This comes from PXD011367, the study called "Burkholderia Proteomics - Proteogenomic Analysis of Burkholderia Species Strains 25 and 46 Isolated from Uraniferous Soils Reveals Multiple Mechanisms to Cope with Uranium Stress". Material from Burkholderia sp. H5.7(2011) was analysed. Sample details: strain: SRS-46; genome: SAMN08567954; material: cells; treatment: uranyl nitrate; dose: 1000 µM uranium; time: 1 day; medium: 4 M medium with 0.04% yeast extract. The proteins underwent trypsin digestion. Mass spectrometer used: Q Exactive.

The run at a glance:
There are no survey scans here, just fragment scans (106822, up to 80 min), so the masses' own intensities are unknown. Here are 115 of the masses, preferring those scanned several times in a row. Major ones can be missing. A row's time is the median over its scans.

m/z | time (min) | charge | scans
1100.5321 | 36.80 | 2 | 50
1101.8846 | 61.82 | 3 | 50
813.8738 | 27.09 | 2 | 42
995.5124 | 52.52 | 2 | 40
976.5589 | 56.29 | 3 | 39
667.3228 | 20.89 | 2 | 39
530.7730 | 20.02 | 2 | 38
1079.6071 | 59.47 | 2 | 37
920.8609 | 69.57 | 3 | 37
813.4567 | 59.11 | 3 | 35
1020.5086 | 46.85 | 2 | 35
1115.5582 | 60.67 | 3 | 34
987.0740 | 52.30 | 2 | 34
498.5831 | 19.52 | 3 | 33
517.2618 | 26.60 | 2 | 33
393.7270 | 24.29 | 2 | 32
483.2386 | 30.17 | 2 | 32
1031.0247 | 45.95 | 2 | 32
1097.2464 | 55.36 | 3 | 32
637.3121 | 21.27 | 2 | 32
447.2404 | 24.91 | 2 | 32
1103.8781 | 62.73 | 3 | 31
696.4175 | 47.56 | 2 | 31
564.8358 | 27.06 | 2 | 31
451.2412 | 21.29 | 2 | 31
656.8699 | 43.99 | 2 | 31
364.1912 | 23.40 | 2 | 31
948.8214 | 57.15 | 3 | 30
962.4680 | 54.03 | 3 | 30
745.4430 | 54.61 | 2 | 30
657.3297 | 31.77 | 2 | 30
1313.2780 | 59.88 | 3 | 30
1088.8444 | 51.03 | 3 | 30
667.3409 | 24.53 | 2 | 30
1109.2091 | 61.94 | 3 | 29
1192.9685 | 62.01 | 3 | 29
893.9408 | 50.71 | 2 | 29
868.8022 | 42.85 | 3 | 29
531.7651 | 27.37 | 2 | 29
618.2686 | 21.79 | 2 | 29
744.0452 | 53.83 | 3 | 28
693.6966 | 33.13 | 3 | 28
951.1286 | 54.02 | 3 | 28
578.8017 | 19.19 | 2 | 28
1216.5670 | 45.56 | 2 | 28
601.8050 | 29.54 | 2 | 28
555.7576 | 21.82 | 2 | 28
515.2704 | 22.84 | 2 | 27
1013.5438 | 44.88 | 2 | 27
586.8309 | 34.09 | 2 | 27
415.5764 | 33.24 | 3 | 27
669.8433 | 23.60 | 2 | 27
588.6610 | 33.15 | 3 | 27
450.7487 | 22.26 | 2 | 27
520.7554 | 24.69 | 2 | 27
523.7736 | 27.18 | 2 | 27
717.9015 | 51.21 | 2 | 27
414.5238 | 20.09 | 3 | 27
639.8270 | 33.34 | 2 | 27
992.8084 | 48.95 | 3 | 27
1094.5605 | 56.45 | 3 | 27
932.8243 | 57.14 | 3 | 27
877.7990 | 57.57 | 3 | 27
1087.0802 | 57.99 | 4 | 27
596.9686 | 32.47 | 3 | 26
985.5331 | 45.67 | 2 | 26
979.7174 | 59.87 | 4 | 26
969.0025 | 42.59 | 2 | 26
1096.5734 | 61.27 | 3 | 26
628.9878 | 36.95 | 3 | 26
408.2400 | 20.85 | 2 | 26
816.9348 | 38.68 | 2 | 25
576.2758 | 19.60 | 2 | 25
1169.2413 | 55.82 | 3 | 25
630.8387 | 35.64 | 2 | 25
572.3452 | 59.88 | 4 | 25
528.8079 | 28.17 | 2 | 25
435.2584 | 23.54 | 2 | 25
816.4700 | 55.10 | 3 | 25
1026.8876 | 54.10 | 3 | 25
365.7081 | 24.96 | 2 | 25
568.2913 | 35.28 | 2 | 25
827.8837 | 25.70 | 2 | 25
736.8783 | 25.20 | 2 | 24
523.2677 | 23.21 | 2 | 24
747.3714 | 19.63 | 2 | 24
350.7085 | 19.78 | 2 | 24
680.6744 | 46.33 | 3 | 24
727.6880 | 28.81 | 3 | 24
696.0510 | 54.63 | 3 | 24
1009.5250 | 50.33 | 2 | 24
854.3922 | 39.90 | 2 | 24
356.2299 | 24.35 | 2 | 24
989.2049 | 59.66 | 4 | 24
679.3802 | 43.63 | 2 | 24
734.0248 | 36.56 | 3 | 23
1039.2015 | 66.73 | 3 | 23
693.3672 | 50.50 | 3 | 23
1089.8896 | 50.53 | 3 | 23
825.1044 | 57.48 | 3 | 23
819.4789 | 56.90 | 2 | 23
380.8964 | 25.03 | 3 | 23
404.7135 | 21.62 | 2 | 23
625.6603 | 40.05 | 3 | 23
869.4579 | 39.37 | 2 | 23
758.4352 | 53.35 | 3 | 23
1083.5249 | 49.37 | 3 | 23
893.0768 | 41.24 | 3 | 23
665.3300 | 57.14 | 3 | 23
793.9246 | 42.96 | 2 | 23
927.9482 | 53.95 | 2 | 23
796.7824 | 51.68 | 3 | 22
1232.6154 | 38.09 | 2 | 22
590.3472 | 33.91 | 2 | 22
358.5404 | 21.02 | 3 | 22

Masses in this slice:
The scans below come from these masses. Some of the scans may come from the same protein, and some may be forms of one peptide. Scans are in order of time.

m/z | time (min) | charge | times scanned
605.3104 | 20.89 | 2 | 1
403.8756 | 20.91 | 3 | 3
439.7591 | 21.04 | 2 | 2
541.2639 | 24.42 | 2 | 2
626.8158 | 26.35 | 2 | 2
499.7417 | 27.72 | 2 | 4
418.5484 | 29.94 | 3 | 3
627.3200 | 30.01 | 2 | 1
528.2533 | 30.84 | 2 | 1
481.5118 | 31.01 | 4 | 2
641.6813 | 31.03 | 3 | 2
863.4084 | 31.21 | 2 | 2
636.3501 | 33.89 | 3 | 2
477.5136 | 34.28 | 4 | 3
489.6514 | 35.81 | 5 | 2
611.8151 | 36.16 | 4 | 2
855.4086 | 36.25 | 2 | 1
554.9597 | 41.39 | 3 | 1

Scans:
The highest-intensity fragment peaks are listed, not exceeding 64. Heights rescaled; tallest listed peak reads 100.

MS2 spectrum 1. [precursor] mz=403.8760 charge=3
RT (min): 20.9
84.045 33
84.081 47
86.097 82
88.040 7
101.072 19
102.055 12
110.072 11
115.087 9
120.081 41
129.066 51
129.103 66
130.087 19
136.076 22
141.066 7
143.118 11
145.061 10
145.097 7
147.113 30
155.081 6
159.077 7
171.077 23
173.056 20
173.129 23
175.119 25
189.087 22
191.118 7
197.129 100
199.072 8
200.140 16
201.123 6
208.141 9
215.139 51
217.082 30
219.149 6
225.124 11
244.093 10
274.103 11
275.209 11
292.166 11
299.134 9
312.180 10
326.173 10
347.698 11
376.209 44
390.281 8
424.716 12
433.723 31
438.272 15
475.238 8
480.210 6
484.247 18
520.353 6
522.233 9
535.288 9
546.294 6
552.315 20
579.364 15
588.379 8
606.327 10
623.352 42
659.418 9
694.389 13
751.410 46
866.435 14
Fragment matches: 84.045 is imm E-H2O, 84.081 is imm K-NH3, 86.097 is imm L/I, 88.040 is imm D, 101.072 is internal GA-CO, 102.055 is a1, 129.066 is internal GA, 129.103 is y1-H2O, 130.087 is y1-NH3, 136.076 is imm Y, 145.061 is internal DG-CO, 147.113 is y1, 173.056 is internal DG, 189.087 is internal TD-CO, 199.072 is internal TD-H2O, 215.139 is a2, 217.082 is internal TD, 225.124 is b2-H2O, 244.093 is internal DGA, 274.103 is internal TDG, 275.209 is y2, 292.166 is internal YK, 312.180 is y5++, 326.173 is b3-H2O, 347.698 is y6++, 376.209 is y7++, 424.716 is y8-H2O++, 433.723 is y8++, 438.272 is y3, 475.238 is y9-H2O++, 484.247 is y9++, 535.288 is y4-NH3, 552.315 is y4, 606.327 is y5-NH3, 623.352 is y5, 694.389 is y6, 751.410 is y7, 866.435 is y8
Leading candidate: EITDGAANYKK (almost certain)

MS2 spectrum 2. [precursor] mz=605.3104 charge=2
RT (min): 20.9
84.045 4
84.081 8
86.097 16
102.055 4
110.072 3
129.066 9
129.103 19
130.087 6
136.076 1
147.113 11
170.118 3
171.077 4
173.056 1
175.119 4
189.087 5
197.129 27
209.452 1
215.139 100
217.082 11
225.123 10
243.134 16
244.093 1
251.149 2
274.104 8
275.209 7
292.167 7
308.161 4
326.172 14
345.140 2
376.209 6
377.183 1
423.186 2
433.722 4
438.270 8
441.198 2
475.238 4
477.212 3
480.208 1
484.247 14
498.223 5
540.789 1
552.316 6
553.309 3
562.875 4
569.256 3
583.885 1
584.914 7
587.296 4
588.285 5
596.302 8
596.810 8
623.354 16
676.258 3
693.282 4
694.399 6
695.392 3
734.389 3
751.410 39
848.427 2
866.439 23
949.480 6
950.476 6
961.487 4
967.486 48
The same neutral mass as scan 1, at another charge and at about the same time. Shared peaks include scan 1's y3, y4, y5, y7, y7++, y8, y8++ and y9++.
Fragment matches: 84.045 is imm E-H2O, 84.081 is imm K-NH3, 86.097 is imm L/I, 102.055 is a1, 129.066 is internal GA, 129.103 is y1-H2O, 130.087 is y1-NH3, 136.076 is imm Y, 147.113 is y1, 173.056 is internal DG, 189.087 is internal TD-CO, 215.139 is a2, 217.082 is internal TD, 225.123 is b2-H2O, 243.134 is b2, 244.093 is internal DGA, 274.104 is internal TDG, 275.209 is y2, 292.167 is internal YK, 326.172 is b3-H2O, 345.140 is internal TDGA, 376.209 is y7++, 433.722 is y8++, 438.270 is y3, 441.198 is b4-H2O, 475.238 is y9-H2O++, 484.247 is y9++, 498.223 is b5-H2O, 540.789 is y10++, 552.316 is y4, 569.256 is b6-H2O, 596.302 is p-H2O++, 623.354 is y5, 734.389 is y7-NH3, 751.410 is y7, 848.427 is y8-H2O, 866.439 is y8, 949.480 is y9-H2O, 950.476 is y9-H2O isotope, 967.486 is y9
Leading candidate: EITDGAANYKK (almost certain)

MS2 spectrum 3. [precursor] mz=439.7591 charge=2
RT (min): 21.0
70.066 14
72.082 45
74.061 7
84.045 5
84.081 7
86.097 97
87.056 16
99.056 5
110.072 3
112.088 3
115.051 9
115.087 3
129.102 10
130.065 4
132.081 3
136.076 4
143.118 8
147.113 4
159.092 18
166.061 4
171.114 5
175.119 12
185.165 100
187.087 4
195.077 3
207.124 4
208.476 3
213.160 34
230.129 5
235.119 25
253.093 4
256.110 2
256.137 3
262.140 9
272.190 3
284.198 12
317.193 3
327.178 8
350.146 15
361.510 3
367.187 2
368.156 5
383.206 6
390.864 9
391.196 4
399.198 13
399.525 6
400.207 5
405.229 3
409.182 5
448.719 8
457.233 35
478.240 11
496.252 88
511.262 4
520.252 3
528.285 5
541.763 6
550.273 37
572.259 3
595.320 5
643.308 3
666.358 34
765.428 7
Fragment matches: 70.066 is imm P, 72.082 is imm V, 84.081 is imm K-NH3, 86.097 is imm L/I, 110.072 is imm H, 129.102 is y1-H2O, 143.118 is internal VA-CO, 147.113 is y1, 171.114 is internal VA, 185.165 is a2, 207.124 is internal PH-CO, 213.160 is b2, 235.119 is internal PH, 253.093 is internal HD, 262.140 is y2, 284.198 is b3, 350.146 is internal PHD, 399.198 is y3, 478.240 is y4-H2O, 496.252 is y4, 595.320 is y5, 666.358 is y6, 765.428 is y7
Leading candidate: LVAVPHDK (almost certain)

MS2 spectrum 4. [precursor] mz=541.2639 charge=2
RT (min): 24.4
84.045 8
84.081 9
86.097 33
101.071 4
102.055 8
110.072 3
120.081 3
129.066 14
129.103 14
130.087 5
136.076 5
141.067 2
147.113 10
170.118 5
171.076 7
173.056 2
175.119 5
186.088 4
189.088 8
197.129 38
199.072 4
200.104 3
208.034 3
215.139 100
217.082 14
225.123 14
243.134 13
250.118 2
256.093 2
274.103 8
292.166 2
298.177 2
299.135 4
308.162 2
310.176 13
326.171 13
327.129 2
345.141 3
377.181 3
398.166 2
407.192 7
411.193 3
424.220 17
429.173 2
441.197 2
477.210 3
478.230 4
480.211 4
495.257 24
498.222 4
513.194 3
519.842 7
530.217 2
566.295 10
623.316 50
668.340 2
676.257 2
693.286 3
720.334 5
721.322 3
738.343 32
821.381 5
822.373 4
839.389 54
Against scan 1, this peptide measures about 128.09 Da lighter. Recurring here: scan 1's y1. Shifted by that mass: scan 1's y3 to 310.176 (y2 here), y4 to 424.220 (y3 here), y5 to 495.257 (y4 here), y6 to 566.295 (y5 here), y7 to 623.316 (y6 here).
Fragment matches: 84.045 is imm E-H2O, 84.081 is imm K-NH3, 86.097 is imm L/I, 101.071 is internal GA-CO, 102.055 is a1, 129.066 is internal GA, 129.103 is y1-H2O, 130.087 is y1-NH3, 136.076 is imm Y, 147.113 is y1, 173.056 is internal DG, 186.088 is internal AN, 189.088 is internal TD-CO, 199.072 is internal TD-H2O, 200.104 is internal GAA, 215.139 is a2, 217.082 is internal TD, 225.123 is b2-H2O, 243.134 is b2, 256.093 is internal TDG-H2O, 274.103 is internal TDG, 292.166 is y2-H2O, 310.176 is y2, 326.171 is b3-H2O, 345.141 is internal TDGA, 407.192 is y3-NH3, 411.193 is y8-H2O++, 424.220 is y3, 441.197 is b4-H2O, 478.230 is y4-NH3, 495.257 is y4, 498.222 is b5-H2O, 566.295 is y5, 623.316 is y6, 720.334 is y7-H2O, 721.322 is y7-NH3, 738.343 is y7, 821.381 is y8-H2O, 839.389 is y8
Leading candidate: EITDGAANYK (almost certain)

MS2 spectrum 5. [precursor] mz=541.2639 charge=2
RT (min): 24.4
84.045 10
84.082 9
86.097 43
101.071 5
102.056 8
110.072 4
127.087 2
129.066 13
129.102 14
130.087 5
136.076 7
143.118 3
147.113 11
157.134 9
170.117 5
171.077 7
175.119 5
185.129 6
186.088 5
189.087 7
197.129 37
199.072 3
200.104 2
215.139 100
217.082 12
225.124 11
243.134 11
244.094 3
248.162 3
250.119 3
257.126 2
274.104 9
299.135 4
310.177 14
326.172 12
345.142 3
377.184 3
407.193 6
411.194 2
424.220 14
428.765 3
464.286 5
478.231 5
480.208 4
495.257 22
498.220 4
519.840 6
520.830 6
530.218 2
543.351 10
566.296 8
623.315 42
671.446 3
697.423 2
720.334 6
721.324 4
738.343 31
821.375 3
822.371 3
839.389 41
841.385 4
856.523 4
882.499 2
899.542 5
Same precursor as scan 4 and at about the same time. Shared peaks include that scan's y1, y2, y3, y4, y5, y6, y7 and y8.
Fragment matches: 84.045 is imm E-H2O, 84.082 is imm K-NH3, 86.097 is imm L/I, 101.071 is internal GA-CO, 102.056 is a1, 129.066 is internal GA, 129.102 is y1-H2O, 130.087 is y1-NH3, 136.076 is imm Y, 147.113 is y1, 186.088 is internal AN, 189.087 is internal TD-CO, 199.072 is internal TD-H2O, 200.104 is internal GAA, 215.139 is a2, 217.082 is internal TD, 225.124 is b2-H2O, 243.134 is b2, 244.094 is internal DGA, 257.126 is internal AAN, 274.104 is internal TDG, 310.177 is y2, 326.172 is b3-H2O, 345.142 is internal TDGA, 407.193 is y3-NH3, 411.194 is y8-H2O++, 424.220 is y3, 478.231 is y4-NH3, 495.257 is y4, 498.220 is b5-H2O, 566.296 is y5, 623.315 is y6, 720.334 is y7-H2O, 738.343 is y7, 821.375 is y8-H2O, 822.371 is y8-NH3, 839.389 is y8
Leading candidate: EITDGAANYK (almost certain)

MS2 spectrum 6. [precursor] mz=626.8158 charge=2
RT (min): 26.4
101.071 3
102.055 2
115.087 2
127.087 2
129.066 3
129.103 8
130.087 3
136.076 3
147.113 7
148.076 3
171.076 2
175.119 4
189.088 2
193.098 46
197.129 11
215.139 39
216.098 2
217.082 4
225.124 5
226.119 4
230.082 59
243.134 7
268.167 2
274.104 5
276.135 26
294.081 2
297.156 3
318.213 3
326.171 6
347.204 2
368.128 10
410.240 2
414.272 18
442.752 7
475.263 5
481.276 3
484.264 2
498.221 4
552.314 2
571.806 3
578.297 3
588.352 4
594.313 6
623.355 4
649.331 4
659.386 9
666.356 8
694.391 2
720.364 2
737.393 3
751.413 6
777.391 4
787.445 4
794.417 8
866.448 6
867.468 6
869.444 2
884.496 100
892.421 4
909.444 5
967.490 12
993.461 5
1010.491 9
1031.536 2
Compared with scan 2, the neutral mass is about 43.01 Da heavier. The peaks in common include that scan's b2 and y1. Moved by the same mass: scan 2's y2 to 318.213, y3 to 481.276, y5 to 666.356, y7 to 794.417, y8 to 909.444.
Fragment matches: 102.055 is a1, 129.103 is y1-H2O, 130.087 is y1-NH3, 136.076 is imm Y, 147.113 is y1, 215.139 is a2, 225.124 is b2-H2O, 243.134 is b2, 274.104 is internal TDG, 318.213 is y2, 326.171 is b3-H2O, 481.276 is y3, 498.221 is b5-H2O, 578.297 is y4-NH3, 649.331 is y5-NH3, 666.356 is y5, 720.364 is y6-NH3, 737.393 is y6, 777.391 is y7-NH3, 794.417 is y7, 892.421 is y8-NH3, 909.444 is y8, 993.461 is y9-NH3, 1010.491 is y9
Leading candidate: EITDGAANYK[Carbamyl]K (highly likely)

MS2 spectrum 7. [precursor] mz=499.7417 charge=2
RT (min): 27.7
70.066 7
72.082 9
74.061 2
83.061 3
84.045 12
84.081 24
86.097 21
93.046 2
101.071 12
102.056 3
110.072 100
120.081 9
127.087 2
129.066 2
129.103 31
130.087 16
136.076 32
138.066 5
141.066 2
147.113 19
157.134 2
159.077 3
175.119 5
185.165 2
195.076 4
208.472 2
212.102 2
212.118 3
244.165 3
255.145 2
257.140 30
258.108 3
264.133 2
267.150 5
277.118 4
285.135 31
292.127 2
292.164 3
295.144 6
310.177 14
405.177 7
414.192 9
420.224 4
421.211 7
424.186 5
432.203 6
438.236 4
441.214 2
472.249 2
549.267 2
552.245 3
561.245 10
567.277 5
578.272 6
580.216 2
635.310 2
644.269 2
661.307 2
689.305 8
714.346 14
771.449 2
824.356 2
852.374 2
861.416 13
Fragment matches: 84.045 is imm E-H2O, 84.081 is imm K-NH3, 101.071 is imm Q, 102.056 is imm E, 110.072 is imm H, 120.081 is imm F, 129.103 is y1-H2O, 130.087 is y1-NH3, 136.076 is imm Y, 147.113 is y1, 257.140 is a2, 258.108 is internal EQ, 264.133 is internal QY-CO, 267.150 is internal FF-CO, 277.118 is internal FE, 285.135 is b2, 292.127 is internal QY, 292.164 is y2-H2O, 295.144 is internal FF, 310.177 is y2, 405.177 is internal FEQ, 414.192 is b3-H2O, 420.224 is y3-H2O, 421.211 is y3-NH3, 424.186 is internal FFE, 432.203 is b3, 438.236 is y3, 549.267 is y4-H2O, 552.245 is internal FFEQ, 561.245 is b4, 567.277 is y4, 661.307 is a5, 689.305 is b5, 714.346 is y5, 852.374 is b6, 861.416 is y6
Leading candidate: HFFEQYK (almost certain)

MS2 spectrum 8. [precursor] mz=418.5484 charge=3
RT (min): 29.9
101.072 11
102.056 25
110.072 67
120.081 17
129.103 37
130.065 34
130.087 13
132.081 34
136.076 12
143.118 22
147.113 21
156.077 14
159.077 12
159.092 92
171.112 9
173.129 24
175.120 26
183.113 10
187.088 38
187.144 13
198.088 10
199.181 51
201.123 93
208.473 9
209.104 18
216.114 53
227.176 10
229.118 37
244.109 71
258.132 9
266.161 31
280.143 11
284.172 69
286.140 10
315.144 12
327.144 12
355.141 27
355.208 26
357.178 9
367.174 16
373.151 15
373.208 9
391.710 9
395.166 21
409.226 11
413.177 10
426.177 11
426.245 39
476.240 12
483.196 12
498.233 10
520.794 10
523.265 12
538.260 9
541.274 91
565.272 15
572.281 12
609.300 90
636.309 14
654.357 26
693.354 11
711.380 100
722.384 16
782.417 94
Fragment matches: 102.056 is imm E, 110.072 is imm H, 129.103 is y1-H2O, 130.087 is y1-NH3, 143.118 is internal GI-CO, 147.113 is y1, 159.092 is imm W, 171.112 is internal GI, 201.123 is a2, 209.104 is internal AH, 216.114 is internal GW-CO, 229.118 is b2, 244.109 is internal GW, 266.161 is y2-H2O, 280.143 is internal AAH, 284.172 is y2, 286.140 is b3, 315.144 is internal GWA, 355.141 is internal EGW-H2O, 355.208 is y3, 357.178 is internal AGID, 373.151 is internal EGW, 391.710 is y8++, 395.166 is internal DAAH, 426.245 is y4, 476.240 is y9-NH3++, 523.265 is y5-H2O, 541.274 is y5, 654.357 is y6, 711.380 is y7, 782.417 is y8
Leading candidate: VEGWAGIDAAHK (almost certain)

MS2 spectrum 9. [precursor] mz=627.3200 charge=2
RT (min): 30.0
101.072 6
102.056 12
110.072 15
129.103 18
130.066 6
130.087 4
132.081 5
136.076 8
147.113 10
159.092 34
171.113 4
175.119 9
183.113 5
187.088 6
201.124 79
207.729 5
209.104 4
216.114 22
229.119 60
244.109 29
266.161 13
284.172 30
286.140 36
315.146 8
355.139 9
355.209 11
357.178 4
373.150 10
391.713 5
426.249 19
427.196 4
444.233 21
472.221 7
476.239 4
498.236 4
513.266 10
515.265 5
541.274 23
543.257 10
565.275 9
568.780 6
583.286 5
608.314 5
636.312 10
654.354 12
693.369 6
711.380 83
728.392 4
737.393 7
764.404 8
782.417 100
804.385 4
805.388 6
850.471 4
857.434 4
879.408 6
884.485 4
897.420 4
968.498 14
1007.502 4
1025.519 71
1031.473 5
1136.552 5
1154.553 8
The same neutral mass as scan 8, at another charge and at about the same time. Shared peaks include that scan's y2, y3, y4, y5, y6, y7, y8 and y8++.
Fragment matches: 102.056 is imm E, 110.072 is imm H, 129.103 is y1-H2O, 130.087 is y1-NH3, 147.113 is y1, 159.092 is imm W, 171.113 is internal GI, 201.124 is a2, 209.104 is internal AH, 216.114 is internal GW-CO, 229.119 is b2, 244.109 is internal GW, 266.161 is y2-H2O, 284.172 is y2, 286.140 is b3, 315.146 is internal GWA, 355.139 is internal EGW-H2O, 355.209 is y3, 357.178 is internal AGID, 373.150 is internal EGW, 391.713 is y8++, 426.249 is y4, 472.221 is b4, 476.239 is y9-NH3++, 513.266 is y10++, 515.265 is a5, 541.274 is y5, 543.257 is b5, 568.780 is y11-H2O++, 654.354 is y6, 693.369 is y7-H2O, 711.380 is y7, 764.404 is y8-H2O, 782.417 is y8, 968.498 is y9, 1007.502 is y10-H2O, 1025.519 is y10, 1136.552 is y11-H2O, 1154.553 is y11
Leading candidate: VEGWAGIDAAHK (almost certain)

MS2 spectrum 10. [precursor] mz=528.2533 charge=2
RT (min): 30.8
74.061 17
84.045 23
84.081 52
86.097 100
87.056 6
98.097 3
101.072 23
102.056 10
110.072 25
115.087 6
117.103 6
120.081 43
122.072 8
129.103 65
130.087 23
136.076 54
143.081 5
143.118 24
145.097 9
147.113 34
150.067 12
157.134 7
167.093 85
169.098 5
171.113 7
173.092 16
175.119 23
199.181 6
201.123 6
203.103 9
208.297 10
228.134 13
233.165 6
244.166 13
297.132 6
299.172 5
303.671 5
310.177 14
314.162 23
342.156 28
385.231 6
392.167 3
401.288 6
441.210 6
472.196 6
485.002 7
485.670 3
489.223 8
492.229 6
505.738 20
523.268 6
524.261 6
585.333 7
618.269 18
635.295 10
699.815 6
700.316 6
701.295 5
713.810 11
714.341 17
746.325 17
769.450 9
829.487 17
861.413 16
Against scan 7, the neutral mass is about 57.02 Da heavier. The peaks in common include scan 7's y1, y2, y5 and y6. Moved by the same mass: that scan's b2 to 342.156, b3 to 489.223, b4 to 618.269, b5 to 746.325.
Fragment matches: 84.045 is imm E-H2O, 84.081 is imm K-NH3, 101.072 is imm Q, 102.056 is imm E, 110.072 is imm H, 120.081 is imm F, 129.103 is y1-H2O, 130.087 is y1-NH3, 136.076 is imm Y, 147.113 is y1, 167.093 is a1, 310.177 is y2, 314.162 is a2, 342.156 is b2, 489.223 is b3, 618.269 is b4, 714.341 is y5, 746.325 is b5, 861.413 is y6
Leading candidate: H[Carbamidomethyl]FFEQYK (more likely than not); [Carbamidomethyl]-HFFEQYK (less likely)

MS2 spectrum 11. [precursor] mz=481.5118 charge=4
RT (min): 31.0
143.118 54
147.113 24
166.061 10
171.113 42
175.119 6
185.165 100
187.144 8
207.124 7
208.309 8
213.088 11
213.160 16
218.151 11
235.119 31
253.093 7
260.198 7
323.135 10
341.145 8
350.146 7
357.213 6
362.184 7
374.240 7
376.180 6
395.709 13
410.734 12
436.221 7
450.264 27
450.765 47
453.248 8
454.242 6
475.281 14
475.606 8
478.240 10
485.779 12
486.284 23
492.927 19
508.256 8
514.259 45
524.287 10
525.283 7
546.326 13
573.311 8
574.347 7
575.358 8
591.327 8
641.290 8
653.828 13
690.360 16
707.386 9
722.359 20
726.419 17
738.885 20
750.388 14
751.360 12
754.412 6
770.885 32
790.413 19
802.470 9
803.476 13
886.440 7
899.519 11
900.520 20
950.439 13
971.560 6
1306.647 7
Compared with scan 3, the neutral mass is about 1044.51 Da heavier. The peaks in common include scan 3's b2 and y1. Moved by the same mass: scan 3's y2 to 1306.647 (y11 here).
Fragment matches: 147.113 is y1, 185.165 is a2, 213.160 is b2, 260.198 is y2, 357.213 is y3-NH3, 374.240 is y3, 395.709 is y7++, 436.221 is y11+++, 514.259 is y13+++, 546.326 is y5, 591.327 is internal PHD[Methyl]KV, 653.828 is y11++, 690.360 is y12-CH4SO++, 722.359 is y12++, 726.419 is y7-CH4SO, 738.885 is y13-CH4SO++, 751.360 is internal PHD[Methyl]KVC[Carbamidomethyl], 770.885 is y13++, 790.413 is y7, 886.440 is y8-CH4SO, 950.439 is y8, 1306.647 is y11
Leading candidate: LVAVPHD[Methyl]KVC[Carbamidomethyl]PM[Oxidation]TANLK (more likely than not); LVAVPHDK[Methyl]VC[Carbamidomethyl]PM[Oxidation]TANLK (less likely)

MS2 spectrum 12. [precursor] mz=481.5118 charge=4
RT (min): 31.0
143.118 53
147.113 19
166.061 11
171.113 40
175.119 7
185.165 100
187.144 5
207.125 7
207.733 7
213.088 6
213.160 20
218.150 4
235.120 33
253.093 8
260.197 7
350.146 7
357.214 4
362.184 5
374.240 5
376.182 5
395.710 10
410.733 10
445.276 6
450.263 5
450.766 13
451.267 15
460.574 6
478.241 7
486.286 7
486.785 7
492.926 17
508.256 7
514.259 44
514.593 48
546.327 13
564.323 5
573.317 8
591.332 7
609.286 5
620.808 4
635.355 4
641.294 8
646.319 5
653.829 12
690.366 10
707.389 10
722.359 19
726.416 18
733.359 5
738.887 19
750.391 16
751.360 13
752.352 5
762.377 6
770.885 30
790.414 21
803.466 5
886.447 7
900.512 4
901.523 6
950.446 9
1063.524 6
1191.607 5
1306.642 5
Compared with scan 3, the neutral mass is about 1044.51 Da heavier. Recurring here: scan 3's b2 and y1. Moved by the same mass: scan 3's y2 to 1306.642 (y11 here).
Fragment matches: 147.113 is y1, 185.165 is a2, 213.160 is b2, 260.197 is y2, 357.214 is y3-NH3, 374.240 is y3, 395.710 is y7++, 445.276 is y4, 514.259 is y13+++, 514.593 is y13+++ isotope, 546.327 is y5, 653.829 is y11++, 722.359 is y12++, 726.416 is y7-CH4SO, 738.887 is y13-CH4SO++, 751.360 is internal PHD[Methyl]KVC[Carbamidomethyl], 762.377 is y13-NH3++, 770.885 is y13++, 790.414 is y7, 886.447 is y8-CH4SO, 950.446 is y8, 1306.642 is y11
Leading candidate: LVAVPHD[Methyl]KVC[Carbamidomethyl]PM[Oxidation]TANLK (more likely than not); LVAVPHDK[Methyl]VC[Carbamidomethyl]PM[Oxidation]TANLK (less likely)

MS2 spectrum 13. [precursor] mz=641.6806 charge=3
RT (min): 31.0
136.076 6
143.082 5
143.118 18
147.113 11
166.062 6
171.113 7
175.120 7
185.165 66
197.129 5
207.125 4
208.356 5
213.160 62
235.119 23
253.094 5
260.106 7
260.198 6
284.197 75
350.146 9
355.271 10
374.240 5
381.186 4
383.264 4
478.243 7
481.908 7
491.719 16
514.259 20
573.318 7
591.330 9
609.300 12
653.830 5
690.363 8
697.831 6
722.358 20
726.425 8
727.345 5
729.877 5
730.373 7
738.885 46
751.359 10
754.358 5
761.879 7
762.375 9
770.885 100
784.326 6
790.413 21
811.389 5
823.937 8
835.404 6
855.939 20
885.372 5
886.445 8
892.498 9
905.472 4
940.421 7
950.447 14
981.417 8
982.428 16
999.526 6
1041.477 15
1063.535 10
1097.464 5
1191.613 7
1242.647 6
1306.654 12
Against scan 3, this peptide measures about 1044.52 Da heavier. Shared peaks include that scan's b2, b3 and y1. Moved by the same mass: scan 3's y2 to 1306.654 (y11 here).
Fragment matches: 143.118 is internal VA-CO, 147.113 is y1, 171.113 is internal VA, 185.165 is a2, 197.129 is internal VP, 207.125 is internal PH-CO, 213.160 is b2, 235.119 is internal PH, 260.106 is internal VC[Carbamidomethyl], 260.198 is y2, 284.197 is b3, 355.271 is a4, 374.240 is y3, 383.264 is b4, 591.330 is internal PHD[Methyl]KV, 653.830 is y11++, 690.363 is y12-CH4SO++, 722.358 is y12++, 738.885 is y13-CH4SO++, 751.359 is internal PHD[Methyl]KVC[Carbamidomethyl], 761.879 is y13-H2O++, 762.375 is y13-NH3++, 770.885 is y13++, 790.413 is y7, 823.937 is y15-CH4SO++, 855.939 is y15++, 886.445 is y8-CH4SO, 905.472 is y16++, 950.447 is y8, 1242.647 is y11-CH4SO, 1306.654 is y11
Leading candidate: LVAVPHD[Methyl]KVC[Carbamidomethyl]PM[Oxidation]TANLK (about even); LVAVPHDK[Methyl]VC[Carbamidomethyl]PM[Oxidation]TANLK (less likely)

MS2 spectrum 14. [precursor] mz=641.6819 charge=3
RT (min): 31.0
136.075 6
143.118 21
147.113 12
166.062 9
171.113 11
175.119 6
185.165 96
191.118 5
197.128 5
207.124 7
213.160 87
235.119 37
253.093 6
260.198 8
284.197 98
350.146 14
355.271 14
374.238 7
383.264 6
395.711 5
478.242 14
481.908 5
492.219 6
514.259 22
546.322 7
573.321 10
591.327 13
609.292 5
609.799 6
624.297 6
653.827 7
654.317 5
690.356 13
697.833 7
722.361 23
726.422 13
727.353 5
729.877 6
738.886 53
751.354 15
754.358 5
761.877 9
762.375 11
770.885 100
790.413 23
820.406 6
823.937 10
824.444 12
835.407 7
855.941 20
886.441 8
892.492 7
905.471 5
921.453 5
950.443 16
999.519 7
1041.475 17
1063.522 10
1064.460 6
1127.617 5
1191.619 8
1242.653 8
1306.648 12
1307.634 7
Fragment matches: 143.118 is internal VA-CO, 147.113 is y1, 171.113 is internal VA, 185.165 is a2, 197.128 is internal VP, 207.124 is internal PH-CO, 213.160 is b2, 235.119 is internal PH, 253.093 is internal HD, 260.198 is y2, 284.197 is b3, 350.146 is internal PHD, 355.271 is a4, 374.238 is y3, 383.264 is b4, 395.711 is y7++, 546.322 is y5, 591.327 is internal PHDK[Methyl]V, 653.827 is y11++, 690.356 is y12-CH4SO++, 722.361 is y12++, 738.886 is y13-CH4SO++, 751.354 is internal PHDK[Methyl]VC[Carbamidomethyl], 761.877 is y13-H2O++, 762.375 is y13-NH3++, 770.885 is y13++, 790.413 is y7, 820.406 is y14++, 823.937 is y15-CH4SO++, 824.444 is y15-CH4SO++ isotope, 855.941 is y15++, 886.441 is y8-CH4SO, 905.471 is y16++, 950.443 is y8, 1127.617 is y10-CH4SO, 1191.619 is y10, 1242.653 is y11-CH4SO, 1306.648 is y11
Leading candidate: LVAVPHDK[Methyl]VC[Carbamidomethyl]PM[Oxidation]TANLK (about even); LVAVPHD[Methyl]KVC[Carbamidomethyl]PM[Oxidation]TANLK (less likely)

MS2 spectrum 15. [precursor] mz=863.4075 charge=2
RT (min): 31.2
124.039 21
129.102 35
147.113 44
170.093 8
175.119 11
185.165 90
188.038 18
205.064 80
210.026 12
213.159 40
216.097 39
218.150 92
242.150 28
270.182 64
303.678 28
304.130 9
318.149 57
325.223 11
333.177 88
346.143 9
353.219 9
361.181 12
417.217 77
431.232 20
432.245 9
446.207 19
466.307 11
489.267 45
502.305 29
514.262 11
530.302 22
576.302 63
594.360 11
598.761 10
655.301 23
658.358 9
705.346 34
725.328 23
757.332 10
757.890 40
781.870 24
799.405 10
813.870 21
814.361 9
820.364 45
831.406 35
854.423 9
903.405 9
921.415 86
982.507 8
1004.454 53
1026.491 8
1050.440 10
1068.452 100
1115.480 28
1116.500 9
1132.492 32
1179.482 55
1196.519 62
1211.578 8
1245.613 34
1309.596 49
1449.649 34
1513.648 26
Fragment matches: 129.102 is y1-H2O, 147.113 is y1, 185.165 is a2, 205.064 is internal GM[Oxidation], 213.159 is b2, 218.150 is y2, 242.150 is internal LQ, 270.182 is b3, 318.149 is internal LGM[Oxidation], 333.177 is y3, 353.219 is b4-CH4SO, 417.217 is b4, 431.232 is internal LGM[Oxidation]L, 432.245 is y4, 446.207 is internal GM[Oxidation]LQ, 466.307 is b5-CH4SO, 489.267 is y5, 502.305 is a5, 530.302 is b5, 576.302 is y6, 594.360 is b6-CH4SO, 598.761 is y11++, 655.301 is y12++, 658.358 is b6, 705.346 is y7, 725.328 is y14-CH4SO++, 757.332 is y14++, 781.870 is y15-CH4SO++, 813.870 is y15++, 820.364 is y8, 831.406 is p-CH4SO++, 903.405 is y9-H2O, 921.415 is y9, 1004.454 is b9-NH3, 1050.440 is y10-H2O, 1068.452 is y10, 1132.492 is b10-H2O, 1179.482 is y11-NH3, 1196.519 is y11, 1309.596 is y12, 1449.649 is y14-CH4SO, 1513.648 is y14
Leading candidate: VLGM[Oxidation]LQM[Oxidation]TDESGVDAK (almost certain)

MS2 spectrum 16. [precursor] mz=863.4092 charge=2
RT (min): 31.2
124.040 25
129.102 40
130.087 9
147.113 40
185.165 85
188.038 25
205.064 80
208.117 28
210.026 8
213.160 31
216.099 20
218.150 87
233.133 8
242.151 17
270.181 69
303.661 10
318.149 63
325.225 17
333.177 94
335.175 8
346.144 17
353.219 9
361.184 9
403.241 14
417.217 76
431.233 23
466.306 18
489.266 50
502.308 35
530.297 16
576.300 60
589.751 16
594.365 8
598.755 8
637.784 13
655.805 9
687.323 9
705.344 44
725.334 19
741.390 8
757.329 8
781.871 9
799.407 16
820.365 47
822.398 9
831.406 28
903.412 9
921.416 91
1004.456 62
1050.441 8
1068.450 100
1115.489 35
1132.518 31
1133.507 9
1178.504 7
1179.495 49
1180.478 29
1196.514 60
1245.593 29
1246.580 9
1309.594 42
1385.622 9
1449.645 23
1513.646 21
The same precursor as scan 15 and at about the same time. The peaks in common include that scan's y8, y9, y10, y11, y11++, y12, y14 and y14++.
Fragment matches: 129.102 is y1-H2O, 130.087 is y1-NH3, 147.113 is y1, 185.165 is a2, 205.064 is internal GM[Oxidation], 213.160 is b2, 218.150 is y2, 242.151 is internal LQ, 270.181 is b3, 318.149 is internal LGM[Oxidation], 333.177 is y3, 353.219 is b4-CH4SO, 417.217 is b4, 431.233 is internal LGM[Oxidation]L, 466.306 is b5-CH4SO, 489.266 is y5, 502.308 is a5, 530.297 is b5, 576.300 is y6, 589.751 is y11-H2O++, 594.365 is b6-CH4SO, 598.755 is y11++, 687.323 is y7-H2O, 705.344 is y7, 725.334 is y14-CH4SO++, 757.329 is y14++, 820.365 is y8, 831.406 is p-CH4SO++, 903.412 is y9-H2O, 921.416 is y9, 1004.456 is y10-CH4SO, 1050.441 is y10-H2O, 1068.450 is y10, 1132.518 is y11-CH4SO, 1178.504 is y11-H2O, 1179.495 is y11-NH3, 1196.514 is y11, 1245.593 is y12-CH4SO, 1309.594 is y12, 1449.645 is y14-CH4SO, 1513.646 is y14
Leading candidate: VLGM[Oxidation]LQM[Oxidation]TDESGVDAK (almost certain)

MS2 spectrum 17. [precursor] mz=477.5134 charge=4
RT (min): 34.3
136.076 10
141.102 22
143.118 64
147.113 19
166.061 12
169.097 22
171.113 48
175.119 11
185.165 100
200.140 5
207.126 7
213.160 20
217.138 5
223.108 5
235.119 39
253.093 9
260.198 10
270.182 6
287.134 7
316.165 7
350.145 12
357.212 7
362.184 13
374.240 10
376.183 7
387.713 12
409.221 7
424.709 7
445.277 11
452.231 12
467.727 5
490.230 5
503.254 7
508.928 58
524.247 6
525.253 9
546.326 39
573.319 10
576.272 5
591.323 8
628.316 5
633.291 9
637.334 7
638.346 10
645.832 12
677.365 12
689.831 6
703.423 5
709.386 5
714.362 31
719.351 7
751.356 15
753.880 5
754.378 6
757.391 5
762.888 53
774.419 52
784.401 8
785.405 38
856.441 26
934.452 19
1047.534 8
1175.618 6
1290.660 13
Against scan 3, the neutral mass is about 1028.52 Da heavier. The peaks in common include scan 3's b2 and y1. Moved by the same mass: that scan's y2 to 1290.660 (y11 here).
Fragment matches: 143.118 is internal VA-CO, 147.113 is y1, 171.113 is internal VA, 185.165 is a2, 207.126 is internal PH-CO, 213.160 is b2, 235.119 is internal PH, 260.198 is y2, 270.182 is internal VAV, 287.134 is internal TAN, 357.212 is y3-NH3, 374.240 is y3, 387.713 is y7++, 445.277 is y4, 467.727 is y8++, 508.928 is y13+++, 546.326 is y5, 591.323 is internal PHD[Methyl]KV, 628.316 is internal PMTANL, 645.832 is y11++, 677.365 is y6, 714.362 is y12++, 751.356 is internal PHD[Methyl]KVC[Carbamidomethyl], 753.880 is y13-H2O++, 754.378 is y13-NH3++, 757.391 is y7-NH3, 762.888 is y13++, 774.419 is y7, 934.452 is y8, 1290.660 is y11
Leading candidate: LVAVPHD[Methyl]KVC[Carbamidomethyl]PMTANLK (more likely than not); LVAVPHDK[Methyl]VC[Carbamidomethyl]PMTANLK (less likely)

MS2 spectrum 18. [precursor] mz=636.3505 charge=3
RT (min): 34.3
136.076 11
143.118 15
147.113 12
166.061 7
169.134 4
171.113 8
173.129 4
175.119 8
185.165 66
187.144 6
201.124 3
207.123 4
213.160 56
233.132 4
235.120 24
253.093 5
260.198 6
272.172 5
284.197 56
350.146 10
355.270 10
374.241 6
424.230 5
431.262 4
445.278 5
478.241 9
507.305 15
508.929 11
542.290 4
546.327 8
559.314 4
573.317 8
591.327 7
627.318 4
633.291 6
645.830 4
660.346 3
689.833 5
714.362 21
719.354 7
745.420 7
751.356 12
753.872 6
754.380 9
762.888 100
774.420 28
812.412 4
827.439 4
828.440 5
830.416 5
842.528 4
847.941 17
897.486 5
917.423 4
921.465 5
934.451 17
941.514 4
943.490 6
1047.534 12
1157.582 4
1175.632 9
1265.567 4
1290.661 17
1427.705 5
Fragment matches: 143.118 is internal VA-CO, 147.113 is y1, 171.113 is internal VA, 185.165 is a2, 207.123 is internal PH-CO, 213.160 is b2, 235.120 is internal PH, 253.093 is internal HD, 260.198 is y2, 284.197 is b3, 350.146 is internal PHD, 374.241 is y3, 445.278 is y4, 546.327 is y5, 591.327 is internal PHDK[Methyl]V, 645.830 is y11++, 660.346 is y6-NH3, 714.362 is y12++, 751.356 is internal PHDK[Methyl]VC[Carbamidomethyl], 754.380 is y13-NH3++, 762.888 is y13++, 774.420 is y7, 847.941 is y15++, 917.423 is y8-NH3, 934.451 is y8, 1175.632 is y10, 1290.661 is y11, 1427.705 is y12
Leading candidate: LVAVPHDK[Methyl]VC[Carbamidomethyl]PMTANLK (about even); LVAVPHD[Methyl]KVC[Carbamidomethyl]PMTANLK (less likely)

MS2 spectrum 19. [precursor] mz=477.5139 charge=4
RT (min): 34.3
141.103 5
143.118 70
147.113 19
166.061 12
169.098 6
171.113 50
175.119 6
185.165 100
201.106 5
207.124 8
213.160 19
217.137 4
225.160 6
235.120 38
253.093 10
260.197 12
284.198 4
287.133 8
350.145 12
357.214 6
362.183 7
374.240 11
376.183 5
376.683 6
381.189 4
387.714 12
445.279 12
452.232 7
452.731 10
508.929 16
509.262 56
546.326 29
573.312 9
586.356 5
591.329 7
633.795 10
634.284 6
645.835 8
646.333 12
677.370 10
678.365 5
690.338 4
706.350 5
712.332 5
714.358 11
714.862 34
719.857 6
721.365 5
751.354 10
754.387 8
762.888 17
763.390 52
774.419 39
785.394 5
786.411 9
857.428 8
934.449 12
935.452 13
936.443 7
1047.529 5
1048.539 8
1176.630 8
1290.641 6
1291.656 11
Against scan 3, this peptide measures about 1028.52 Da heavier. The peaks in common include that scan's b2, b3 and y1.
Fragment matches: 147.113 is y1, 185.165 is a2, 213.160 is b2, 260.197 is y2, 284.198 is b3, 287.133 is internal TAN, 357.214 is y3-NH3, 374.240 is y3, 387.714 is y7++, 445.279 is y4, 508.929 is y13+++, 546.326 is y5, 591.329 is internal PHD[Methyl]KV, 645.835 is y11++, 646.333 is y11++ isotope, 677.370 is y6, 714.358 is y12++, 751.354 is internal PHD[Methyl]KVC[Carbamidomethyl], 762.888 is y13++, 774.419 is y7, 934.449 is y8, 935.452 is y8 isotope
Leading candidate: LVAVPHD[Methyl]KVC[Carbamidomethyl]PMTANLK (more likely than not); LVAVPHDK[Methyl]VC[Carbamidomethyl]PMTANLK (less likely)

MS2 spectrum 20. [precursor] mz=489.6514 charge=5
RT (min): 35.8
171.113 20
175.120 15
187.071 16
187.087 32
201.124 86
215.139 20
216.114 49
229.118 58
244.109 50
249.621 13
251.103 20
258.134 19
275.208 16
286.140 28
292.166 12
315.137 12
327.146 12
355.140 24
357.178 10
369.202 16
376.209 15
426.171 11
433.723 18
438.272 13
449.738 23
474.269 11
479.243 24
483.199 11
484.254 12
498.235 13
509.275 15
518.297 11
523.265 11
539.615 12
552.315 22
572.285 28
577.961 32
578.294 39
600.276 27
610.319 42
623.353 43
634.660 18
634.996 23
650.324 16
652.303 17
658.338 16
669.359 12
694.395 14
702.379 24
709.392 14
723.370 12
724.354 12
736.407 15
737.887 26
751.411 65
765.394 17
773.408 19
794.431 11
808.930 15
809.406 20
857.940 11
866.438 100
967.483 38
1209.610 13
Compared with scan 2, this peptide measures about 1234.61 Da heavier. Shared peaks include scan 2's y3, y4, y5, y7, y7++, y8, y8++ and y9.
Fragment matches: 171.113 is internal GI, 187.071 is internal EG, 201.124 is a2, 215.139 is internal IT, 216.114 is internal GW-CO, 229.118 is b2, 244.109 is internal GW, 275.208 is y2, 286.140 is b3, 292.166 is internal YK, 357.178 is internal AGID, 376.209 is y7++, 433.723 is y8++, 438.272 is y3, 539.615 is y15+++, 552.315 is y4, 572.285 is a6, 577.961 is y16+++, 578.294 is y16+++ isotope, 600.276 is b6, 623.353 is y5, 634.660 is y18+++, 634.996 is y18+++ isotope, 658.338 is y19+++, 669.359 is y12++, 694.395 is y6, 737.887 is y13++, 751.411 is y7, 773.408 is y14++, 808.930 is y15++, 866.438 is y8, 967.483 is y9, 1209.610 is y11
Leading candidate: VEGWAGIDAAHKEITDGAANYKK (almost certain)

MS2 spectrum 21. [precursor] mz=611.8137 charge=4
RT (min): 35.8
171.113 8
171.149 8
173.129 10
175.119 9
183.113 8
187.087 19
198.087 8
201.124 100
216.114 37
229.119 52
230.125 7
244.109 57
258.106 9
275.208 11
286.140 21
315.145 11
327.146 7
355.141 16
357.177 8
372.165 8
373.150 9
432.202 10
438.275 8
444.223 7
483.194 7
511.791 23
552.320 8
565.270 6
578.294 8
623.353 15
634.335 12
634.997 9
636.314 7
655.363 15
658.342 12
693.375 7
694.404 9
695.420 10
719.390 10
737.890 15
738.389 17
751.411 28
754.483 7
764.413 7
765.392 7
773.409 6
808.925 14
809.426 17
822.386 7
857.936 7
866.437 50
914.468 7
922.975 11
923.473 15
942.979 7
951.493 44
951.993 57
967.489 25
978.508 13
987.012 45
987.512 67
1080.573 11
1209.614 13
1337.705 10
The same neutral mass as scan 20, at another charge and at about the same time. Shared peaks include scan 20's y7, y8, y9, y11, y13++, y14++, y15++ and y19+++.
Fragment matches: 171.113 is internal GI, 201.124 is a2, 216.114 is internal GW-CO, 229.119 is b2, 244.109 is internal GW, 275.208 is y2, 286.140 is b3, 315.145 is internal GWA, 355.141 is internal EGW-H2O, 357.177 is internal AGID, 372.165 is internal GWAG, 373.150 is internal EGW, 438.275 is y3, 552.320 is y4, 623.353 is y5, 658.342 is y19+++, 737.890 is y13++, 738.389 is y13++ isotope, 751.411 is y7, 773.409 is y14++, 808.925 is y15++, 809.426 is y15++ isotope, 857.936 is y16-NH3++, 866.437 is y8, 914.468 is y17-NH3++, 922.975 is y17++, 923.473 is y17++ isotope, 942.979 is y18-NH3++, 951.493 is y18++, 951.993 is y18++ isotope, 967.489 is y9, 978.508 is y19-NH3++, 987.012 is y19++, 987.512 is y19++ isotope, 1080.573 is y10, 1209.614 is y11, 1337.705 is y12
Leading candidate: VEGWAGIDAAHKEITDGAANYKK (almost certain)

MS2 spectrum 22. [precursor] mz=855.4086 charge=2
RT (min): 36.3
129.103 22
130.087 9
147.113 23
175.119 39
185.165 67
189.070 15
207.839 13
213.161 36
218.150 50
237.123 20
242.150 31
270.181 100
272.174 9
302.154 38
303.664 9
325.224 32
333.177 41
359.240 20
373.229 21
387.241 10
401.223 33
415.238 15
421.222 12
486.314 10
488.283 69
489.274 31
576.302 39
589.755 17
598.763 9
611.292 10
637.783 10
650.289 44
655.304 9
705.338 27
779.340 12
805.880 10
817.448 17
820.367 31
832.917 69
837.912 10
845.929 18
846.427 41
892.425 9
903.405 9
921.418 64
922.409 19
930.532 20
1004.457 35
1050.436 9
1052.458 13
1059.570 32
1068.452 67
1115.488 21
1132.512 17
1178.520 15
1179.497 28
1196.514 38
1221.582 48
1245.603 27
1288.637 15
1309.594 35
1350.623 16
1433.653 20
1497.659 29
Compared with scan 15, this peptide measures about 16.00 Da lighter. Shared peaks include scan 15's y7, y8, y9, y10, y11, y11++, y12 and y12++. Shifted by that mass, divided by the ion's charge: that scan's b4 to 401.223, y14 to 1497.659, y15++ to 805.880.
Fragment matches: 129.103 is y1-H2O, 130.087 is y1-NH3, 147.113 is y1, 185.165 is a2, 189.070 is internal GM, 213.161 is b2, 218.150 is y2, 242.150 is internal LQ, 270.181 is b3, 302.154 is internal LGM, 333.177 is y3, 373.229 is a4, 401.223 is b4, 415.238 is internal LGML, 489.274 is y5, 576.302 is y6, 589.755 is y11-H2O++, 598.763 is y11++, 655.304 is y12++, 705.338 is y7, 805.880 is y15++, 820.367 is y8, 903.405 is y9-H2O, 921.418 is y9, 1004.457 is y10-CH4SO, 1050.436 is y10-H2O, 1068.452 is y10, 1132.512 is y11-CH4SO, 1178.520 is y11-H2O, 1179.497 is y11-NH3, 1196.514 is y11, 1245.603 is y12-CH4SO, 1309.594 is y12, 1433.653 is y14-CH4SO, 1497.659 is y14
Leading candidate: VLGMLQM[Oxidation]TDESGVDAK (almost certain)

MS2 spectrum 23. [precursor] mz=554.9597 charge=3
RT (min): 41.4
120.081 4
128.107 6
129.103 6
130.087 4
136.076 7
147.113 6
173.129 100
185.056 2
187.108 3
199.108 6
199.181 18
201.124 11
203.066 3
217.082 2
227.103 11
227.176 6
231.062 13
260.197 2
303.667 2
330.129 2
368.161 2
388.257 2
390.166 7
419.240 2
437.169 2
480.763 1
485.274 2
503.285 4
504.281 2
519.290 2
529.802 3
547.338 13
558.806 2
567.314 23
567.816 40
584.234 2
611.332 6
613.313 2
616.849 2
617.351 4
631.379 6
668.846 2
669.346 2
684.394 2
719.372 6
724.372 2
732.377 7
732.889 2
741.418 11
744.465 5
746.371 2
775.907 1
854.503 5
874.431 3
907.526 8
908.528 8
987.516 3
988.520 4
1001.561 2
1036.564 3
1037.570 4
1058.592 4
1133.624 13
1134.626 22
Fragment matches: 129.103 is y1-H2O, 130.087 is y1-NH3, 136.076 is imm Y, 147.113 is y1, 173.129 is a2, 199.108 is internal PE-CO, 201.124 is b2, 203.066 is internal DD-CO, 227.103 is internal PE, 231.062 is internal DD, 260.197 is y2, 330.129 is internal DDV, 388.257 is y3, 390.166 is internal PEY, 485.274 is y4-H2O, 503.285 is y4, 558.806 is y9-NH3++, 567.314 is y9++, 616.849 is y10++, 631.379 is y5, 744.465 is y6, 746.371 is internal PEYLKD, 907.526 is y7, 908.528 is y7 isotope, 1036.564 is y8, 1037.570 is y8 isotope, 1133.624 is y9
Leading candidate: SIDDVPEYLKDQIK (almost certain)

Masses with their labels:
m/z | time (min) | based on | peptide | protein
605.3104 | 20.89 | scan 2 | EITDGAANYKK | ppa
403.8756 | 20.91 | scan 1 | EITDGAANYKK | ppa
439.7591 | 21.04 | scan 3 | LVAVPHDK | ppa
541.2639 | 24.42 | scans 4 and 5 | EITDGAANYK | ppa
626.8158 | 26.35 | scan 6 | EITDGAANYK[Carbamyl]K | ppa
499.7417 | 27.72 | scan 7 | HFFEQYK | ppa
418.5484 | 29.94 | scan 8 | VEGWAGIDAAHK | ppa
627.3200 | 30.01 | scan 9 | VEGWAGIDAAHK | ppa
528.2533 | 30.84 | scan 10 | H[Carbamidomethyl]FFEQYK (site uncertain) | ppa
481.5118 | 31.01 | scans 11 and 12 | LVAVPHD[Methyl]KVC[Carbamidomethyl]PM[Oxidation]TANLK (site uncertain) | ppa
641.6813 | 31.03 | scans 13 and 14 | LVAVPHD[Methyl]KVC[Carbamidomethyl]PM[Oxidation]TANLK (uncertain) | ppa, if the peptide is right
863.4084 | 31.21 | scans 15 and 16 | VLGM[Oxidation]LQM[Oxidation]TDESGVDAK | ppa
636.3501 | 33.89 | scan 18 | LVAVPHDK[Methyl]VC[Carbamidomethyl]PMTANLK (only a guess) | ppa, if the peptide is right
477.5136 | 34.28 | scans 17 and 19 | LVAVPHD[Methyl]KVC[Carbamidomethyl]PMTANLK (site uncertain) | ppa
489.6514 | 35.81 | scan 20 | VEGWAGIDAAHKEITDGAANYKK | ppa
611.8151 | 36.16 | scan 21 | VEGWAGIDAAHKEITDGAANYKK | ppa
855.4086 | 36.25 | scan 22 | VLGMLQM[Oxidation]TDESGVDAK | ppa
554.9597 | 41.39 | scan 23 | SIDDVPEYLKDQIK | ppa

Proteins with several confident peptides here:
- Scans 1, 2, 3, 4, 5, 6, 7, 8, 9, 10, 11, 12, 15, 16, 17, 19, 20, 21, 22 and 23: 9 peptides of Inorganic pyrophosphatase (ppa, A0A1R1JFB5, Burkholderia ubonensis). These scans cover residues 90-143 and 153-175 of its 175 residues. Scans 13, 14 and 18 may belong here too.